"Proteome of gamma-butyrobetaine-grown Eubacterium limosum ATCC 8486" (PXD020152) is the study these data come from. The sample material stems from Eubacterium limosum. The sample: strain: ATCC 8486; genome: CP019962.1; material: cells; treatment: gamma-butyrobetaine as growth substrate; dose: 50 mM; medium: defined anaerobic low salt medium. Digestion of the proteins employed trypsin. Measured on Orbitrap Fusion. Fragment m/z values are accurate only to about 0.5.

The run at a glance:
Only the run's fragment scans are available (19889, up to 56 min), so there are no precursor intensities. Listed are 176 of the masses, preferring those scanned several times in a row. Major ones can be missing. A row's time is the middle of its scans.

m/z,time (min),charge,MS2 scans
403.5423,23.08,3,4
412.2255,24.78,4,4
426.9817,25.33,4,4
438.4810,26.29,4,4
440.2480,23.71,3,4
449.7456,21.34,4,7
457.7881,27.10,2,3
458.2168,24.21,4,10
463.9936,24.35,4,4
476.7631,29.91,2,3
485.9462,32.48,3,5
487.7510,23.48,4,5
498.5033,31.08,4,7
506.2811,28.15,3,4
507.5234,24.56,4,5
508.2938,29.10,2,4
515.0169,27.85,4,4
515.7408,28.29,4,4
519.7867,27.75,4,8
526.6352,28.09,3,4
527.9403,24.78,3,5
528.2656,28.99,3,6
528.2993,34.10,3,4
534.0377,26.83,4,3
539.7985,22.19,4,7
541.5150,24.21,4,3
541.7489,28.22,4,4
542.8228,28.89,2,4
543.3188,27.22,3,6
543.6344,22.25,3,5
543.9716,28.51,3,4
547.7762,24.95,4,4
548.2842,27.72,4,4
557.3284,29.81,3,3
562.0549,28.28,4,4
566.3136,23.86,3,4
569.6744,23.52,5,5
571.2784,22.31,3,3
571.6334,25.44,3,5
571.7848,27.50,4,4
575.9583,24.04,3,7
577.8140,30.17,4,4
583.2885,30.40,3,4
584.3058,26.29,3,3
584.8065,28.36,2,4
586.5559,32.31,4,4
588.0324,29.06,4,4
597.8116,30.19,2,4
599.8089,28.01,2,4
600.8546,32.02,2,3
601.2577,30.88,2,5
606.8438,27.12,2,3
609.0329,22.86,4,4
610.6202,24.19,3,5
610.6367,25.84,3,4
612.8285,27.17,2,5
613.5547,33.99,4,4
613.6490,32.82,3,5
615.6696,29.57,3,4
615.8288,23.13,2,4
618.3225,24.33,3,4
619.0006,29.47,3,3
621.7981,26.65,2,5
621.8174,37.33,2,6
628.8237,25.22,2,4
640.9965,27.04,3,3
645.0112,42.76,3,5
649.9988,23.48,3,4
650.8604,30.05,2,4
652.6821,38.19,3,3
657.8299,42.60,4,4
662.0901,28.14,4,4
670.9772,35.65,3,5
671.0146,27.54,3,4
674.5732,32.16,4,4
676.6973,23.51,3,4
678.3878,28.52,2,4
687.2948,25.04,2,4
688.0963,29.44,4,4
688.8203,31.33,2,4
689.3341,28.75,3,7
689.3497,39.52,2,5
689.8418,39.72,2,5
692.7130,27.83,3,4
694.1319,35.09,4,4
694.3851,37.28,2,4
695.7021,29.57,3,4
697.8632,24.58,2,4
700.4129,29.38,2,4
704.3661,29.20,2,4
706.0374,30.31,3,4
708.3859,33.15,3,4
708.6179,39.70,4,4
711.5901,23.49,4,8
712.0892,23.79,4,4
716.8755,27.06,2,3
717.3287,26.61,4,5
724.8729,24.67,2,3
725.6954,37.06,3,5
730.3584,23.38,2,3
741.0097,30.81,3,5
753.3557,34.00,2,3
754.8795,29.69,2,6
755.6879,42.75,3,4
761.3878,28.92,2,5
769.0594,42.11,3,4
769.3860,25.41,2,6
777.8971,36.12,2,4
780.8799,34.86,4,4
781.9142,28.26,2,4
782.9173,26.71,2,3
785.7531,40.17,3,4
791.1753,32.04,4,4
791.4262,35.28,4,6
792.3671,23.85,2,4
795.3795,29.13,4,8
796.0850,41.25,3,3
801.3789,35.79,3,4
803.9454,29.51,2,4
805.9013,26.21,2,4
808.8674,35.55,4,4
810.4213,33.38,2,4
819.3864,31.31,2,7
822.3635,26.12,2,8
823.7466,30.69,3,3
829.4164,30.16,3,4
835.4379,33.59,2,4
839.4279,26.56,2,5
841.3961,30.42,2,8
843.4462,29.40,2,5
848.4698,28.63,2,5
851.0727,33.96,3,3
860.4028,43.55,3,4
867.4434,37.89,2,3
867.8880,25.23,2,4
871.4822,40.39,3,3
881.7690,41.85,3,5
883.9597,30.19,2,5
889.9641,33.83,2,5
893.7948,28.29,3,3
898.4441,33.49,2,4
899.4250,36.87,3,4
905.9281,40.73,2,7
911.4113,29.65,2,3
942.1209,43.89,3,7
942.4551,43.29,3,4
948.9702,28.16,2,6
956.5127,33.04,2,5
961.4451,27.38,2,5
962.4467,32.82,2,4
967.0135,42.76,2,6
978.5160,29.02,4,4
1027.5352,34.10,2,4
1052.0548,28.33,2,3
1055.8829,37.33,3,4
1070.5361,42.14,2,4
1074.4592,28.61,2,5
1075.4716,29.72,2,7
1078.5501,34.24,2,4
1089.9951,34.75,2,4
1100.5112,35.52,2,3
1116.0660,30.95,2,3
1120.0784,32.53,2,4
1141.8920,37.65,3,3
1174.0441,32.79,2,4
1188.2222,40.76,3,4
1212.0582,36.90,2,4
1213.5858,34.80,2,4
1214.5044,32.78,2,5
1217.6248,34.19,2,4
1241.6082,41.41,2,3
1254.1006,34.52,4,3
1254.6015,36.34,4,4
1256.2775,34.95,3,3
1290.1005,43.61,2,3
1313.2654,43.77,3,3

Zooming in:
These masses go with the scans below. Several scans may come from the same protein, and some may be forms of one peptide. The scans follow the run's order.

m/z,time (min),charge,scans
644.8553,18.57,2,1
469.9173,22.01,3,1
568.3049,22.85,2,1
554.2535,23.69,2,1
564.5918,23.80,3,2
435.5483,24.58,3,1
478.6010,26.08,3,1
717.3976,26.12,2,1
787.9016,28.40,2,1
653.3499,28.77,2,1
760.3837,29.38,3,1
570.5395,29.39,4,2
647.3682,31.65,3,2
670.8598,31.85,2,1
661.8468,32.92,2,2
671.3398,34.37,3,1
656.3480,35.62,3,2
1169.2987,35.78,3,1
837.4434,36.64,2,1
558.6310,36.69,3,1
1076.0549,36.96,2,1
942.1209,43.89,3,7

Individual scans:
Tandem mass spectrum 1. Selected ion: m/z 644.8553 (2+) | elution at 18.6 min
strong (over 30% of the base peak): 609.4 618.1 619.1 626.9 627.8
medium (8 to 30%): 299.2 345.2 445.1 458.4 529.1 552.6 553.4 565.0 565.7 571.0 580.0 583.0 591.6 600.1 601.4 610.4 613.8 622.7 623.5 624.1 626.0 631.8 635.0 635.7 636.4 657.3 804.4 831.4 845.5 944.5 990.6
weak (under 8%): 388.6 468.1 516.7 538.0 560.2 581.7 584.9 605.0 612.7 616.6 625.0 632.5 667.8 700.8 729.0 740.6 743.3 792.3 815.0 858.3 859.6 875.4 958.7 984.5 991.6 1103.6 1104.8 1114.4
Possible peptides:
#1 ANIDAFAQLGIR, confident
Source protein: S-methyl-5'-thioadenosine phosphorylase (mtnP, A0AAC9QUW0)
Peak annotations: [(299.2, "b3"), (345.2, "y3"), (458.4, "y4"), (468.1, "b5-NH3"), (552.6, "y10++"), (609.4, "y11++"), (632.5, "b6"), (635.7, "parent-H2O++"), (657.3, "y6"), (804.4, "y7"), (831.4, "b8"), (875.4, "y8"), (944.5, "b9"), (984.5, "b10-NH3"), (990.6, "y9"), (991.6, "y9 isotope"), (1103.6, "y10"), (1114.4, "b11")]

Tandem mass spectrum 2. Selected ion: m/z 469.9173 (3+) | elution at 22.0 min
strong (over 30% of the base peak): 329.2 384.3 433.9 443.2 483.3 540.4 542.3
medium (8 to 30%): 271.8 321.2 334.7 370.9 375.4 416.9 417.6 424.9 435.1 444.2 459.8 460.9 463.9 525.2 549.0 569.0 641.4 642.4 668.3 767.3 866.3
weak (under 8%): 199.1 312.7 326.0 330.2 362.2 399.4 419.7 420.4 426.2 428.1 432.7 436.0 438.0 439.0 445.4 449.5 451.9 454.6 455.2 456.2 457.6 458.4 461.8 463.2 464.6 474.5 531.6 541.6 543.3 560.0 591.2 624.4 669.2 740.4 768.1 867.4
Possible peptides:
#1 THDGGTVVVVNGPR, confident
Source protein: S-methyl-5'-thioadenosine phosphorylase (mtnP, A0AAC9QUW0)
Peak annotations: [(271.8, "y5++"), (321.2, "y6++"), (329.2, "y3"), (334.7, "b7++"), (370.9, "y7++"), (375.4, "b8-H2O++"), (384.3, "b8++"), (420.4, "y8++"), (424.9, "b9-H2O++"), (426.2, "y4-NH3"), (433.9, "b9++"), (443.2, "y4"), (444.2, "y4 isotope"), (463.9, "parent-H2O+++"), (483.3, "b10++"), (525.2, "y5-NH3"), (540.4, "b11++"), (542.3, "y5"), (543.3, "y5 isotope"), (569.0, "b12++"), (641.4, "y6"), (642.4, "y6 isotope"), (668.3, "b7"), (669.2, "b7 isotope"), (740.4, "y7"), (767.3, "b8"), (768.1, "b8 isotope"), (866.3, "b9"), (867.4, "b9 isotope")]

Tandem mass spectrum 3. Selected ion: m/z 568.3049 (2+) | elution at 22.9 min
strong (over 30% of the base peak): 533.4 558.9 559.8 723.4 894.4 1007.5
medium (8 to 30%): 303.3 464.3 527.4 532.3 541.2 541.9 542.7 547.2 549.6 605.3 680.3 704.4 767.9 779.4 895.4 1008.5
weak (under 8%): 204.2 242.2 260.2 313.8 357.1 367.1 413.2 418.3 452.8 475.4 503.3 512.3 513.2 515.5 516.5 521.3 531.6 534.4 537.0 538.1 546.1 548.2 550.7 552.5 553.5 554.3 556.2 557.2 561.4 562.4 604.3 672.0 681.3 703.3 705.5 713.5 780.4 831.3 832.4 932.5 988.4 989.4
Possible peptides:
#1 KIDVDTPYGK, confident
Source protein: S-methyl-5'-thioadenosine phosphorylase (mtnP, A0AAC9QUW0)
Peak annotations: [(204.2, "y2"), (242.2, "b2"), (357.1, "b3"), (367.1, "y3"), (464.3, "y4"), (547.2, "y5-H2O"), (558.9, "parent-H2O++"), (680.3, "y6"), (681.3, "y6 isotope"), (779.4, "y7"), (780.4, "y7 isotope"), (894.4, "y8"), (895.4, "y8 isotope"), (932.5, "b8"), (1007.5, "y9"), (1008.5, "y9 isotope")]

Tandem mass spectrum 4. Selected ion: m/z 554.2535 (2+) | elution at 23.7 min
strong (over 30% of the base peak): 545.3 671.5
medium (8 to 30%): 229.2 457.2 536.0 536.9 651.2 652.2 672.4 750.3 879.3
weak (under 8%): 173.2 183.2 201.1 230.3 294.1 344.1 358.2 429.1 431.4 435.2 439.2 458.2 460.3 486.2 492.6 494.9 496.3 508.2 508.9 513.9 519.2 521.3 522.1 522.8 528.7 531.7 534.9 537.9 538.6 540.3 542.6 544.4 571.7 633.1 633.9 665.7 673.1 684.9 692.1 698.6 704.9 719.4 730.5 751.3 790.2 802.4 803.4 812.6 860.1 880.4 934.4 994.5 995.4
Possible peptides:
#1 IDEVDTEMR, confident
Source protein: Chorismate mutase (B2M23_00305, A0AAC9QQX5)
Peak annotations: [(201.1, "a2"), (229.2, "b2"), (358.2, "b3"), (435.2, "y3"), (439.2, "b4-H2O"), (457.2, "b4"), (458.2, "b4 isotope"), (519.2, "y4-NH3"), (536.0, "y4"), (545.3, "parent-H2O++"), (633.1, "y5-H2O"), (651.2, "y5"), (652.2, "y5 isotope"), (673.1, "b6"), (750.3, "y6"), (751.3, "y6 isotope"), (879.3, "y7"), (880.4, "y7 isotope"), (994.5, "y8"), (995.4, "y8 isotope")]

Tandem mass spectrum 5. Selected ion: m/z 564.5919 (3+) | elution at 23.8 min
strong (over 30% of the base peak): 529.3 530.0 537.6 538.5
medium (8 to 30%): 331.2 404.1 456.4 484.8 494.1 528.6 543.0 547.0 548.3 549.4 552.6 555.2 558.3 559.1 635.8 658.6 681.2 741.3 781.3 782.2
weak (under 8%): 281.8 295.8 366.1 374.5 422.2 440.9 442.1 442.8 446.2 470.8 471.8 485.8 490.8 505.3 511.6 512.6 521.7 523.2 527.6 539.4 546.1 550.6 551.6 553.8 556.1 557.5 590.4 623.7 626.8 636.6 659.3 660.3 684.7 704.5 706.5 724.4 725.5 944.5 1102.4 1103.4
Possible peptides:
#1 HFHPATGYGYDDVGR, confident
Source protein: Methionine gamma-lyase family protein (B2M23_19815, A0AAC9QZ82)
Peak annotations: [(331.2, "y3"), (404.1, "b3-H2O"), (422.2, "b3"), (446.2, "y4"), (456.4, "b8++"), (484.8, "b9++"), (590.4, "b5"), (623.7, "b11++"), (635.8, "y12++"), (681.2, "b12++"), (704.5, "y13++"), (724.4, "y6"), (781.3, "y7"), (944.5, "y8"), (1102.4, "y10")]

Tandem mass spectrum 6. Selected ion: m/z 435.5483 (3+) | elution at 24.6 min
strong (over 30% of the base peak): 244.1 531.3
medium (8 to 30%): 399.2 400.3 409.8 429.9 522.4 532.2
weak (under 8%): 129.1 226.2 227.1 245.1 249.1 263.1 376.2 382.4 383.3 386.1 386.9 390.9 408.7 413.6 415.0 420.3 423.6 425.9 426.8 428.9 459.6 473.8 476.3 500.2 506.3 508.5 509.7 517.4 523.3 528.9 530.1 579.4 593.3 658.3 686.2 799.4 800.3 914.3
Possible peptides:
#1 FTNHGEIFDPK, confident
Source protein: Chorismate mutase (B2M23_00305, A0AAC9QQX5)
Peak annotations: [(226.2, "y2-H2O"), (244.1, "y2"), (249.1, "b2"), (400.3, "b7++"), (429.9, "parent-H2O+++"), (522.4, "b9-H2O++"), (528.9, "y9++"), (531.3, "b9++"), (579.4, "y10++"), (799.4, "b7"), (800.3, "b7 isotope")]

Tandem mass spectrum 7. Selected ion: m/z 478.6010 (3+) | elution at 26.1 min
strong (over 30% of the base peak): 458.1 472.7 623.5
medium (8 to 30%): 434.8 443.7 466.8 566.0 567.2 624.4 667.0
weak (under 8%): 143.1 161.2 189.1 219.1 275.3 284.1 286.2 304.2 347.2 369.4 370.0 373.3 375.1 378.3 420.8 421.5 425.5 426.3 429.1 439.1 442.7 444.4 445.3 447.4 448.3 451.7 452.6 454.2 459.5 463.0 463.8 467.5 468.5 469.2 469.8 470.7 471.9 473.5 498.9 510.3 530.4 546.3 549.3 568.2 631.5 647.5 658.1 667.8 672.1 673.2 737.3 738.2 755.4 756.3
Possible peptides:
#1 TSDAISLVTVGDKK, confident
Source protein: S-methyl-5'-thioadenosine phosphorylase (mtnP, A0AAC9QUW0)
Peak annotations: [(161.2, "a2"), (189.1, "b2"), (275.3, "y2"), (447.4, "y4"), (472.7, "parent-H2O+++"), (530.4, "y10++"), (566.0, "y11++"), (623.5, "y12++"), (667.0, "y13++")]

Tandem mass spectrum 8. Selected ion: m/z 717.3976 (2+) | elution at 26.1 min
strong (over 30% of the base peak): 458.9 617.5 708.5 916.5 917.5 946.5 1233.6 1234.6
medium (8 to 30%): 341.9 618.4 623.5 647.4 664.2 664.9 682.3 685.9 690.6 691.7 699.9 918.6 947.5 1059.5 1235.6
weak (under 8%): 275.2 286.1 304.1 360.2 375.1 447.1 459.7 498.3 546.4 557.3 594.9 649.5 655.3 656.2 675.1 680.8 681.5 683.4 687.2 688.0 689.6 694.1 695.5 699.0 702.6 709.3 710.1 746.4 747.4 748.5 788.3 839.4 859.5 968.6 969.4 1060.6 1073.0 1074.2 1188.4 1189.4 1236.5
The same neutral mass as scan 7, at another charge and at about the same time. Recurring here: scan 7's y2, y4 and y12++.
Possible peptides:
#1 TSDAISLVTVGDKK, probable
Source protein: S-methyl-5'-thioadenosine phosphorylase (mtnP, A0AAC9QUW0)
Peak annotations: [(275.2, "y2"), (286.1, "b3-H2O"), (304.1, "b3"), (375.1, "b4"), (447.1, "y4"), (546.4, "y5"), (557.3, "b6-H2O"), (623.5, "y12++"), (647.4, "y6"), (708.5, "parent-H2O++"), (746.4, "y7"), (859.5, "y8"), (946.5, "y9"), (947.5, "y9 isotope"), (1059.5, "y10"), (1060.6, "y10 isotope")]

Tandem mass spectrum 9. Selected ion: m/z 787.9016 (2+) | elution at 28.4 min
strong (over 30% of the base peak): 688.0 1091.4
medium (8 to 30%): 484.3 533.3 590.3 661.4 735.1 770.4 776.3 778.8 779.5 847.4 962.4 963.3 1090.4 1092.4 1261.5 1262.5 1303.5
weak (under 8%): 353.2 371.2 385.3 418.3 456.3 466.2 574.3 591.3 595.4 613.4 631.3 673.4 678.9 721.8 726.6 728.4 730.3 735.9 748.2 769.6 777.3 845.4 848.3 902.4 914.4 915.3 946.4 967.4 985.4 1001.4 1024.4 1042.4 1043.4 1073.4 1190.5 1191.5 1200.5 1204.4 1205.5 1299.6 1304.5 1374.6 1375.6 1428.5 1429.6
Possible peptides:
#1 TVIGIEDADAGN(+0.98)GTLK, probable
Source protein: Methionine gamma-lyase family protein (B2M23_19815, A0AAC9QZ82)
Peak annotations: [(353.2, "b4-H2O"), (371.2, "b4"), (418.3, "y4"), (456.3, "a5"), (466.2, "b5-H2O"), (484.3, "b5"), (533.3, "y5"), (590.3, "y6"), (591.3, "y6 isotope"), (595.4, "b6-H2O"), (613.4, "b6"), (631.3, "y13++"), (661.4, "y7"), (688.0, "y14++"), (728.4, "b7"), (776.3, "y8"), (777.3, "y8 isotope"), (778.8, "parent-H2O++"), (847.4, "y9"), (848.3, "y9 isotope"), (914.4, "b9"), (915.3, "b9 isotope"), (962.4, "y10"), (963.3, "y10 isotope"), (967.4, "b10-H2O"), (985.4, "b10"), (1024.4, "b11-H2O"), (1042.4, "b11"), (1043.4, "b11 isotope"), (1073.4, "y11-H2O"), (1091.4, "y11"), (1092.4, "y11 isotope"), (1261.5, "y13"), (1262.5, "y13 isotope"), (1374.6, "y14"), (1375.6, "y14 isotope"), (1428.5, "b15"), (1429.6, "b15 isotope")]

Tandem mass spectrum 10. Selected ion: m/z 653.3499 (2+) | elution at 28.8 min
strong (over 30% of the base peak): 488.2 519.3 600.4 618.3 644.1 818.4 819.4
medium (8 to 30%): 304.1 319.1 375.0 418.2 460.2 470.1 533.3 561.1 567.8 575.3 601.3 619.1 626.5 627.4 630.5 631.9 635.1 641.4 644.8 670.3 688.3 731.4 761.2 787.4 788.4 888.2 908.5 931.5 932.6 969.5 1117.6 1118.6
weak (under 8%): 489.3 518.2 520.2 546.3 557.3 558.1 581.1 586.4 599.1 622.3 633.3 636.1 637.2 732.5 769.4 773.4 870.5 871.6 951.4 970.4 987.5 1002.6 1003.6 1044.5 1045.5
Relative to scan 8, this peptide measures about 128.10 Da lighter. The peaks in common include that scan's b3 and b4. Shifted by that mass: that scan's y4 to 319.1 (y3 here), y5 to 418.2 (y4 here), y6 to 519.3 (y5 here), y7 to 618.3 (y6 here), y8 to 731.4 (y7 here).
Possible peptides:
#1 TSDAISLVTVGDK, confident
Source protein: S-methyl-5'-thioadenosine phosphorylase (mtnP, A0AAC9QUW0)
Peak annotations: [(304.1, "b3"), (319.1, "y3"), (375.0, "b4"), (418.2, "y4"), (460.2, "a5"), (470.1, "b5-H2O"), (488.2, "b5"), (489.3, "b5 isotope"), (519.3, "y5"), (520.2, "y5 isotope"), (557.3, "b6-H2O"), (575.3, "b6"), (618.3, "y6"), (644.1, "parent-H2O++"), (670.3, "b7-H2O"), (688.3, "b7"), (731.4, "y7"), (732.5, "y7 isotope"), (769.4, "b8-H2O"), (787.4, "b8"), (788.4, "b8 isotope"), (818.4, "y8"), (819.4, "y8 isotope"), (870.5, "b9-H2O"), (931.5, "y9"), (932.6, "y9 isotope"), (969.5, "b10-H2O"), (970.4, "b10-H2O isotope"), (987.5, "b10"), (1002.6, "y10"), (1044.5, "b11"), (1045.5, "b11 isotope"), (1117.6, "y11"), (1118.6, "y11 isotope")]

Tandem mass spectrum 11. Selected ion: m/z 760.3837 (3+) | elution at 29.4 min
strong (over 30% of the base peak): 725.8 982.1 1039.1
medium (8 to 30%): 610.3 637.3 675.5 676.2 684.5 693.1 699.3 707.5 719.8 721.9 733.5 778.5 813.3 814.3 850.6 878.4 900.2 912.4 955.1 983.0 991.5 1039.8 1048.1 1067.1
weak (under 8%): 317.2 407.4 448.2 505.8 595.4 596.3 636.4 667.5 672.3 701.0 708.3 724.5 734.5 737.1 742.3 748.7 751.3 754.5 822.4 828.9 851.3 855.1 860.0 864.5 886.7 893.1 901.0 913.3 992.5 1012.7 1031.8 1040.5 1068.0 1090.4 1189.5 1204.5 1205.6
Possible peptides:
#1 ALADHQLEIVNYVHDEDVAK, confident
Source protein: Precorrin-8X methylmutase (cbiC, A0AAC9QV06)
Peak annotations: [(317.2, "y3"), (595.4, "y10++"), (637.3, "y16+++"), (675.5, "b12-H2O++ or y17+++"), (676.2, "y6"), (684.5, "b12++"), (699.3, "y18+++"), (813.3, "y7"), (814.3, "y7 isotope"), (822.4, "y14++"), (860.0, "b15++"), (878.4, "b8"), (886.7, "y15++"), (912.4, "y8"), (913.3, "y8 isotope"), (955.1, "y16++"), (982.1, "b17++"), (991.5, "b9"), (992.5, "b9 isotope"), (1012.7, "y17++"), (1039.1, "y18-H2O++"), (1048.1, "y18++"), (1067.1, "b19++"), (1090.4, "b10"), (1189.5, "y10"), (1204.5, "b11"), (1205.6, "b11 isotope")]

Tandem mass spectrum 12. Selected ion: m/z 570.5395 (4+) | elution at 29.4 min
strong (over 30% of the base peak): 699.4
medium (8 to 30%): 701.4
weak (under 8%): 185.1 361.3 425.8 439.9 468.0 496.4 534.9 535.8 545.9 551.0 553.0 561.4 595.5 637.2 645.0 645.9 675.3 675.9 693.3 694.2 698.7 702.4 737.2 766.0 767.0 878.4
Possible peptides:
#1 ALADHQLEIVNYVHDEDVAK, probable
Source protein: Precorrin-8X methylmutase (cbiC, A0AAC9QV06)
Peak annotations: [(439.9, "b8++"), (468.0, "y12+++"), (496.4, "b9++"), (595.5, "y10++"), (645.0, "y11++"), (699.4, "y18+++"), (701.4, "y12++"), (766.0, "y13++")]

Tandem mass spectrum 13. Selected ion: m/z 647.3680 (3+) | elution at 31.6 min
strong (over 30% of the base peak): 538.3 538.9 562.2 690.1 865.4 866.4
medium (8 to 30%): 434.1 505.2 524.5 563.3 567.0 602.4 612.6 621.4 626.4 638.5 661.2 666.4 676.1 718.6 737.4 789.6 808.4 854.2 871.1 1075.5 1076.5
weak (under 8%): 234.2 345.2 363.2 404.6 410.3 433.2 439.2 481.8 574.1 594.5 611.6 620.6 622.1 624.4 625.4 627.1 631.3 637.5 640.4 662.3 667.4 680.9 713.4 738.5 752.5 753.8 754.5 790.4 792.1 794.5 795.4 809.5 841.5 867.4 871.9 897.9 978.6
Possible peptides:
#1 AKPDLIVGAPIGFVGAAESK, confident
Source protein: Precorrin-8X methylmutase (cbiC, A0AAC9QV06)
Peak annotations: [(234.2, "y2"), (345.2, "y3-H2O"), (363.2, "y3"), (404.6, "y8++"), (434.1, "y4"), (481.8, "b10++"), (505.2, "y5"), (538.3, "y11++ or b11++"), (562.2, "y6"), (563.3, "y6 isotope"), (567.0, "b12++"), (602.4, "y13++"), (621.4, "b6-NH3"), (638.5, "b6"), (640.4, "b13++"), (661.2, "y7"), (662.3, "y7 isotope"), (690.1, "b14++"), (718.6, "b15++"), (737.4, "b7"), (738.5, "b7 isotope"), (753.8, "b16++"), (789.6, "b17++"), (794.5, "b8"), (795.4, "b8 isotope"), (808.4, "y8"), (809.5, "y8 isotope"), (854.2, "b18++"), (865.4, "y9 or b9"), (871.1, "y18++"), (978.6, "y10"), (1075.5, "y11 or b11")]

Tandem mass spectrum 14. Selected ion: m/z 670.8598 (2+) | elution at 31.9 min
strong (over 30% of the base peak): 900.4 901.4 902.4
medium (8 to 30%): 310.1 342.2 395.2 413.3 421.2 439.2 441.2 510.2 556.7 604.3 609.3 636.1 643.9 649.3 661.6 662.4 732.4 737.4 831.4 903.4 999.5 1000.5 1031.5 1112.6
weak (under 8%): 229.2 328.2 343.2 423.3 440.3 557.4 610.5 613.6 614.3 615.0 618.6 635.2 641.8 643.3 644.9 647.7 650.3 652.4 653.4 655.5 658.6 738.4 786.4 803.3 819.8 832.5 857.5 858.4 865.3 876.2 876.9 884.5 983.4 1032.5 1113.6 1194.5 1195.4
Possible peptides:
#1 LDLVYQVAEYK, confident
Source protein: Chorismate mutase (B2M23_00305, A0AAC9QQX5)
Peak annotations: [(229.2, "b2"), (310.1, "y2"), (342.2, "b3"), (413.3, "a4"), (421.2, "y3-H2O"), (423.3, "b4-H2O"), (439.2, "y3"), (440.3, "y3 isotope"), (441.2, "b4"), (510.2, "y4"), (556.7, "y9++"), (604.3, "b5"), (609.3, "y5"), (610.5, "y5 isotope"), (614.3, "y10++"), (732.4, "b6"), (737.4, "y6"), (738.4, "y6 isotope"), (831.4, "b7"), (832.5, "b7 isotope"), (884.5, "b8-H2O"), (900.4, "y7"), (901.4, "y7 isotope"), (999.5, "y8"), (1000.5, "y8 isotope"), (1031.5, "b9"), (1032.5, "b9 isotope"), (1112.6, "y9"), (1113.6, "y9 isotope"), (1194.5, "b10"), (1195.4, "b10 isotope")]

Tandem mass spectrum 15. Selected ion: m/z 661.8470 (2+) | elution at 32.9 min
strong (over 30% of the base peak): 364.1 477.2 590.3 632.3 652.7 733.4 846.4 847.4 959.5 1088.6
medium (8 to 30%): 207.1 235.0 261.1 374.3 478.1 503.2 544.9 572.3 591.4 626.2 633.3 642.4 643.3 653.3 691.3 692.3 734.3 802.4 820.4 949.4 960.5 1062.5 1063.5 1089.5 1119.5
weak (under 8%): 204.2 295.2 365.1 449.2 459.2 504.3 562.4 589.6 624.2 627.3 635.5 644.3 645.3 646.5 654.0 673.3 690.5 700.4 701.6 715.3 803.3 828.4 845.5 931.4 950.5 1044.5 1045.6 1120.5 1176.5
Possible peptides:
#1 SFEIITEELGGK, confident
Source protein: Precorrin-8X methylmutase (cbiC, A0AAC9QV06)
Peak annotations: [(204.2, "y2"), (207.1, "a2"), (235.0, "b2"), (261.1, "y3"), (364.1, "b3"), (365.1, "b3 isotope"), (374.3, "y4"), (449.2, "a4"), (459.2, "b4-H2O"), (477.2, "b4"), (478.1, "b4 isotope"), (503.2, "y5"), (504.3, "y5 isotope"), (544.9, "y10++"), (562.4, "a5"), (572.3, "b5-H2O"), (590.3, "b5"), (591.4, "b5 isotope"), (632.3, "y6"), (633.3, "y6 isotope"), (652.7, "parent-H2O++"), (673.3, "b6-H2O"), (691.3, "b6"), (692.3, "b6 isotope"), (715.3, "y7-H2O"), (733.4, "y7"), (734.3, "y7 isotope"), (802.4, "b7-H2O"), (803.3, "b7-H2O isotope"), (820.4, "b7"), (828.4, "y8-H2O"), (846.4, "y8"), (847.4, "y8 isotope"), (931.4, "b8-H2O"), (949.4, "b8"), (950.5, "b8 isotope"), (959.5, "y9"), (960.5, "y9 isotope"), (1044.5, "b9-H2O"), (1045.6, "b9-H2O isotope"), (1062.5, "b9"), (1063.5, "b9 isotope"), (1088.6, "y10"), (1089.5, "y10 isotope"), (1119.5, "b10"), (1120.5, "b10 isotope"), (1176.5, "b11")]

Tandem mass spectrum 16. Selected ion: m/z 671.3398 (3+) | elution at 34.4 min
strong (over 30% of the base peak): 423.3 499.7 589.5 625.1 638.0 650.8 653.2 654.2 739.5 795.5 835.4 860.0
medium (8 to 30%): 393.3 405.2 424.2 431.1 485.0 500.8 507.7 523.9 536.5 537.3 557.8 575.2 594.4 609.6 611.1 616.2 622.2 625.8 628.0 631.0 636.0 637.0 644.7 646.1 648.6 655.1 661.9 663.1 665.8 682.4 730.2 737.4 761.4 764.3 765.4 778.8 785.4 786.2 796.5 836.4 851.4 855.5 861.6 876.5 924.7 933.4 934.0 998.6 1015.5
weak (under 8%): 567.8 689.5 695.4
Possible peptides:
#1 VIHTTADFEYADLIEFK, confident
Source protein: Precorrin-8X methylmutase (cbiC, A0AAC9QV06)
Peak annotations: [(405.2, "y3-H2O"), (423.3, "y3"), (424.2, "y3 isotope"), (499.7, "y8++"), (507.7, "b9++"), (536.5, "y4"), (589.5, "b10++"), (625.1, "b11++"), (638.0, "y10++"), (682.4, "b12++"), (695.4, "y11++"), (764.3, "y6"), (765.4, "y6 isotope"), (795.5, "b14++"), (835.4, "y7"), (836.4, "y7 isotope"), (860.0, "b15++"), (933.4, "b16++"), (998.6, "y8")]

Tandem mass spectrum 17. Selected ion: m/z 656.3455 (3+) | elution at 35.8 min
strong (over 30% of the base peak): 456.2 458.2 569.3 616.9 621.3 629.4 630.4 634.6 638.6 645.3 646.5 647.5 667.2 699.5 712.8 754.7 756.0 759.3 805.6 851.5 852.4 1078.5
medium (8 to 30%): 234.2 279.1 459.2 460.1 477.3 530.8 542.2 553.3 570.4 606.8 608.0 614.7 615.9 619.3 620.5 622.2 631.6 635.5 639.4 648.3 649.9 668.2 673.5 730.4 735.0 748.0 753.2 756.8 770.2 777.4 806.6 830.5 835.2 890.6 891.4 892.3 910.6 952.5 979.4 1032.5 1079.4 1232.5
Possible peptides:
#1 ADIGVIGGSGLYELYPDVK with an M+1 precursor, confident
Source protein: S-methyl-5'-thioadenosine phosphorylase (mtnP, A0AAC9QUW0)
Peak annotations: [(456.2, "b5"), (458.2, "y4"), (569.3, "b6"), (616.9, "b13++"), (621.3, "y5"), (622.2, "y5 isotope"), (673.5, "b14++"), (699.5, "y13++"), (754.7, "b15++"), (756.0, "y14++"), (770.2, "b9"), (805.6, "y15++"), (890.6, "y17++"), (910.6, "b18++"), (1232.5, "b13")]

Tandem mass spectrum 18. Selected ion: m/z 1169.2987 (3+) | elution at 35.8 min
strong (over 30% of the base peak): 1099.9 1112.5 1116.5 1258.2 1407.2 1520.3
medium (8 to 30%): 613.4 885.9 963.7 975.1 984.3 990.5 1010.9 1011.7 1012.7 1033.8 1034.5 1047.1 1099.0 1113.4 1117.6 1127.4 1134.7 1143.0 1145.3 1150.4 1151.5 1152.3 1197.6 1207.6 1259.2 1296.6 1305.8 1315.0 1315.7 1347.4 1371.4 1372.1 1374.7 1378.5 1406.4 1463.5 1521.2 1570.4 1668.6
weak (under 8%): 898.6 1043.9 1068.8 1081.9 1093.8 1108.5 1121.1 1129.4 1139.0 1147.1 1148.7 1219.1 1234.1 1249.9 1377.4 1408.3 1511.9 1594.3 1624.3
Possible peptides:
#1 GIPVVNIALITDYDAGLEGRPDIKPVQAEDVAR with an M+1 precursor, confident
Source protein: S-methyl-5'-thioadenosine phosphorylase (mtnP, A0AAC9QUW0)
Peak annotations: [(613.4, "y11++"), (984.3, "y9"), (990.5, "b10"), (1034.5, "b20++"), (1047.1, "y29+++"), (1068.8, "y20++"), (1112.5, "y10"), (1113.4, "y10 isotope"), (1150.4, "y21++"), (1197.6, "b23++"), (1207.6, "y22++ or y11-H2O"), (1258.2, "y23++"), (1305.8, "y24-H2O++"), (1315.0, "y24++"), (1371.4, "y25++"), (1463.5, "y27++"), (1520.3, "y28++")]

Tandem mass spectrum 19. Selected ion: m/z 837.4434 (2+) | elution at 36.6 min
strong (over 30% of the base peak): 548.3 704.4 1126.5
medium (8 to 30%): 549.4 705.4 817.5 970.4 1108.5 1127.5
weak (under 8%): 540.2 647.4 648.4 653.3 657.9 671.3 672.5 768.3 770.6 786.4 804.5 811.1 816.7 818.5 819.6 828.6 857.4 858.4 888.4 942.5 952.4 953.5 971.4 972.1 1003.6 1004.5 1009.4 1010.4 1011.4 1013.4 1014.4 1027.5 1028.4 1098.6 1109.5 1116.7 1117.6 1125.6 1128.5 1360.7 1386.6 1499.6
Possible peptides:
#1 EALDELDALGVPYIR, confident
Source protein: Precorrin-8X methylmutase (cbiC, A0AAC9QV06)
Peak annotations: [(540.2, "b5-H2O"), (548.3, "y4"), (549.4, "y4 isotope"), (647.4, "y5"), (648.4, "y5 isotope"), (653.3, "b6-H2O"), (671.3, "b6"), (704.4, "y6"), (705.4, "y6 isotope"), (768.3, "b7-H2O"), (786.4, "b7"), (817.5, "y7"), (818.5, "y7 isotope"), (828.6, "parent-H2O++"), (857.4, "b8"), (858.4, "b8 isotope"), (888.4, "y8"), (952.4, "b9-H2O"), (953.5, "b9-H2O isotope"), (970.4, "b9"), (971.4, "b9 isotope"), (1003.6, "y9"), (1004.5, "y9 isotope"), (1009.4, "b10-H2O"), (1010.4, "b10-H2O isotope"), (1027.5, "b10"), (1028.4, "b10 isotope"), (1108.5, "b11-H2O"), (1109.5, "b11-H2O isotope"), (1116.7, "y10"), (1117.6, "y10 isotope"), (1126.5, "b11"), (1127.5, "b11 isotope"), (1386.6, "b13"), (1499.6, "b14")]

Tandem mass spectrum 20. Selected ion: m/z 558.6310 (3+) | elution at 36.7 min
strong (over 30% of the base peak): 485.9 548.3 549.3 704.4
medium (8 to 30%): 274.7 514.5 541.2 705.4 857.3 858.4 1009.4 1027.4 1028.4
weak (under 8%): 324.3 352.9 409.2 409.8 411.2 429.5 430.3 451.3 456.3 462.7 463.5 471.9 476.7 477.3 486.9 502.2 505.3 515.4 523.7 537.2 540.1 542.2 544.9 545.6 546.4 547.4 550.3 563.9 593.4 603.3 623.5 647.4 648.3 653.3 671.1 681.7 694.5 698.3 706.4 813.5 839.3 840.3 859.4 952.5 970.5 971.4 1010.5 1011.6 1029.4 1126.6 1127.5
The same neutral mass as scan 19, in a different charge state and at about the same time. Shared peaks include scan 19's b8, b9, b10, b11, y4, y5 and y6.
Possible peptides:
#1 EALDELDALGVPYIR, confident
Source protein: Precorrin-8X methylmutase (cbiC, A0AAC9QV06)
Peak annotations: [(274.7, "y4++"), (324.3, "y5++"), (409.2, "y7++"), (411.2, "b4-H2O"), (451.3, "y3"), (476.7, "b9-H2O++"), (485.9, "b9++"), (505.3, "b10-H2O++"), (514.5, "b10++"), (541.2, "b5-NH3"), (542.2, "b5-NH3 isotope"), (548.3, "y4"), (549.3, "y4 isotope"), (563.9, "b11++"), (623.5, "y11++"), (647.4, "y5"), (653.3, "b6-H2O"), (704.4, "y6"), (705.4, "y6 isotope"), (839.3, "b8-H2O"), (840.3, "b8-H2O isotope"), (857.3, "b8"), (858.4, "b8 isotope"), (970.5, "b9"), (971.4, "b9 isotope"), (1009.4, "b10-H2O"), (1010.5, "b10-H2O isotope"), (1027.4, "b10"), (1028.4, "b10 isotope"), (1126.6, "b11"), (1127.5, "b11 isotope")]

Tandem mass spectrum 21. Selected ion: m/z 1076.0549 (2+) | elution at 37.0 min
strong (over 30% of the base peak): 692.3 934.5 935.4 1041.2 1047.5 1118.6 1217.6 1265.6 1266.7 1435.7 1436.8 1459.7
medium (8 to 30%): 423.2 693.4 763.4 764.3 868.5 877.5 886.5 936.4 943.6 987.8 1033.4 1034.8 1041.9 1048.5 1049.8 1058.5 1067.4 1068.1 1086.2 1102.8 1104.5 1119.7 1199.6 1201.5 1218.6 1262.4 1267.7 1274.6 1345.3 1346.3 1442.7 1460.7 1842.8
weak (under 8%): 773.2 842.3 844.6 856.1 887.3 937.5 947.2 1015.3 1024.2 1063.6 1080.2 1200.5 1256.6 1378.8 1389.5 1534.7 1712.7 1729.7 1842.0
Possible peptides:
#1 ALDDDSVGIFAIGNAPTALYK, confident
Source protein: Precorrin-8X methylmutase (cbiC, A0AAC9QV06)
Peak annotations: [(423.2, "y3"), (692.3, "y6"), (693.4, "y6 isotope"), (763.4, "y7"), (773.2, "b8"), (868.5, "b9-H2O"), (877.5, "y8"), (886.5, "b9"), (887.3, "b9 isotope"), (934.5, "y9"), (935.4, "y9 isotope"), (1015.3, "b10-H2O"), (1033.4, "b10"), (1047.5, "y10"), (1048.5, "y10 isotope"), (1104.5, "b11"), (1118.6, "y11"), (1119.7, "y11 isotope"), (1199.6, "b12-H2O"), (1200.5, "b12-H2O isotope"), (1217.6, "b12"), (1218.6, "b12 isotope"), (1256.6, "b13-H2O"), (1265.6, "y12"), (1266.7, "y12 isotope"), (1274.6, "b13"), (1378.8, "y13"), (1435.7, "y14"), (1436.8, "y14 isotope"), (1442.7, "b15-NH3"), (1459.7, "b15"), (1460.7, "b15 isotope"), (1534.7, "y15"), (1842.0, "b19")]

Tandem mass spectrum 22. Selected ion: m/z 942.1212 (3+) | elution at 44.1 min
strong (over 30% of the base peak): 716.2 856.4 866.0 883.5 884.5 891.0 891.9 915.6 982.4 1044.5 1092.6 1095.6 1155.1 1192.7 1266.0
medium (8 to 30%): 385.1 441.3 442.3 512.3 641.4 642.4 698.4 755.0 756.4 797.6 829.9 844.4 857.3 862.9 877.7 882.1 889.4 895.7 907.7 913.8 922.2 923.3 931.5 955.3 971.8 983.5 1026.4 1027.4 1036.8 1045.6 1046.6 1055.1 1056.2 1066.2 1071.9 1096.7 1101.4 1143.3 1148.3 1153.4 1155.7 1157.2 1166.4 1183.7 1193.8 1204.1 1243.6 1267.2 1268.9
Possible peptides: no peptide assigned

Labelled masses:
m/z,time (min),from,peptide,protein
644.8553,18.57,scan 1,ANIDAFAQLGIR,mtnP
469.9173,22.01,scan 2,THDGGTVVVVNGPR,mtnP
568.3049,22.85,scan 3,KIDVDTPYGK,mtnP
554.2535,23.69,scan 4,IDEVDTEMR,Chorismate mutase (A0AAC9QQX5)
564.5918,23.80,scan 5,HFHPATGYGYDDVGR,Methionine gamma-lyase family protein (A0AAC9QZ82)
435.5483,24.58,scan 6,FTNHGEIFDPK,Chorismate mutase (A0AAC9QQX5)
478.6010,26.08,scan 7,TSDAISLVTVGDKK,mtnP
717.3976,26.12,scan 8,TSDAISLVTVGDKK,mtnP
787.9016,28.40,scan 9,TVIGIEDADAGN(+0.98)GTLK,Methionine gamma-lyase family protein (A0AAC9QZ82)
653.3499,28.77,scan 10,TSDAISLVTVGDK,mtnP
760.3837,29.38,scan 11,ALADHQLEIVNYVHDEDVAK,cbiC
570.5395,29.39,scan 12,ALADHQLEIVNYVHDEDVAK,cbiC
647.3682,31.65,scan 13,AKPDLIVGAPIGFVGAAESK,cbiC
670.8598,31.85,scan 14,LDLVYQVAEYK,Chorismate mutase (A0AAC9QQX5)
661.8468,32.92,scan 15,SFEIITEELGGK,cbiC
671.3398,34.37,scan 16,VIHTTADFEYADLIEFK,cbiC
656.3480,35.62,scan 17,ADIGVIGGSGLYELYPDVK with an M+1 precursor,mtnP
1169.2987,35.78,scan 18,GIPVVNIALITDYDAGLEGRPDIKPVQAEDVAR with an M+1 precursor,mtnP
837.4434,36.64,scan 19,EALDELDALGVPYIR,cbiC
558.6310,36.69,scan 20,EALDELDALGVPYIR,cbiC
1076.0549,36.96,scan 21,ALDDDSVGIFAIGNAPTALYK,cbiC
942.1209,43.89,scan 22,unknown,-

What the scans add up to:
- Scans 1, 2, 3, 7, 8, 10, 17 and 18: 7 peptides of S-methyl-5'-thioadenosine phosphorylase (mtnP, A0AAC9QUW0). These scans cover residues 6-48, 70-81, 152-165 and 198-230 of its 250 residues.
- Scans 4, 6 and 14: 3 peptides of Chorismate mutase (B2M23_00305, A0AAC9QQX5). These scans cover residues 12-20 and 27-48 of its 97 residues.
- Scans 5 and 9: 2 peptides of Methionine gamma-lyase family protein (B2M23_19815, A0AAC9QZ82). These scans cover residues 61-75 and 131-146 of its 440 residues.
- Scans 11, 12, 13, 15, 16, 19, 20 and 21: 6 peptides of Precorrin-8X methylmutase (cbiC, A0AAC9QV06). These scans cover residues 15-26, 39-55, 87-106, 123-143 and 153-187 of its 213 residues.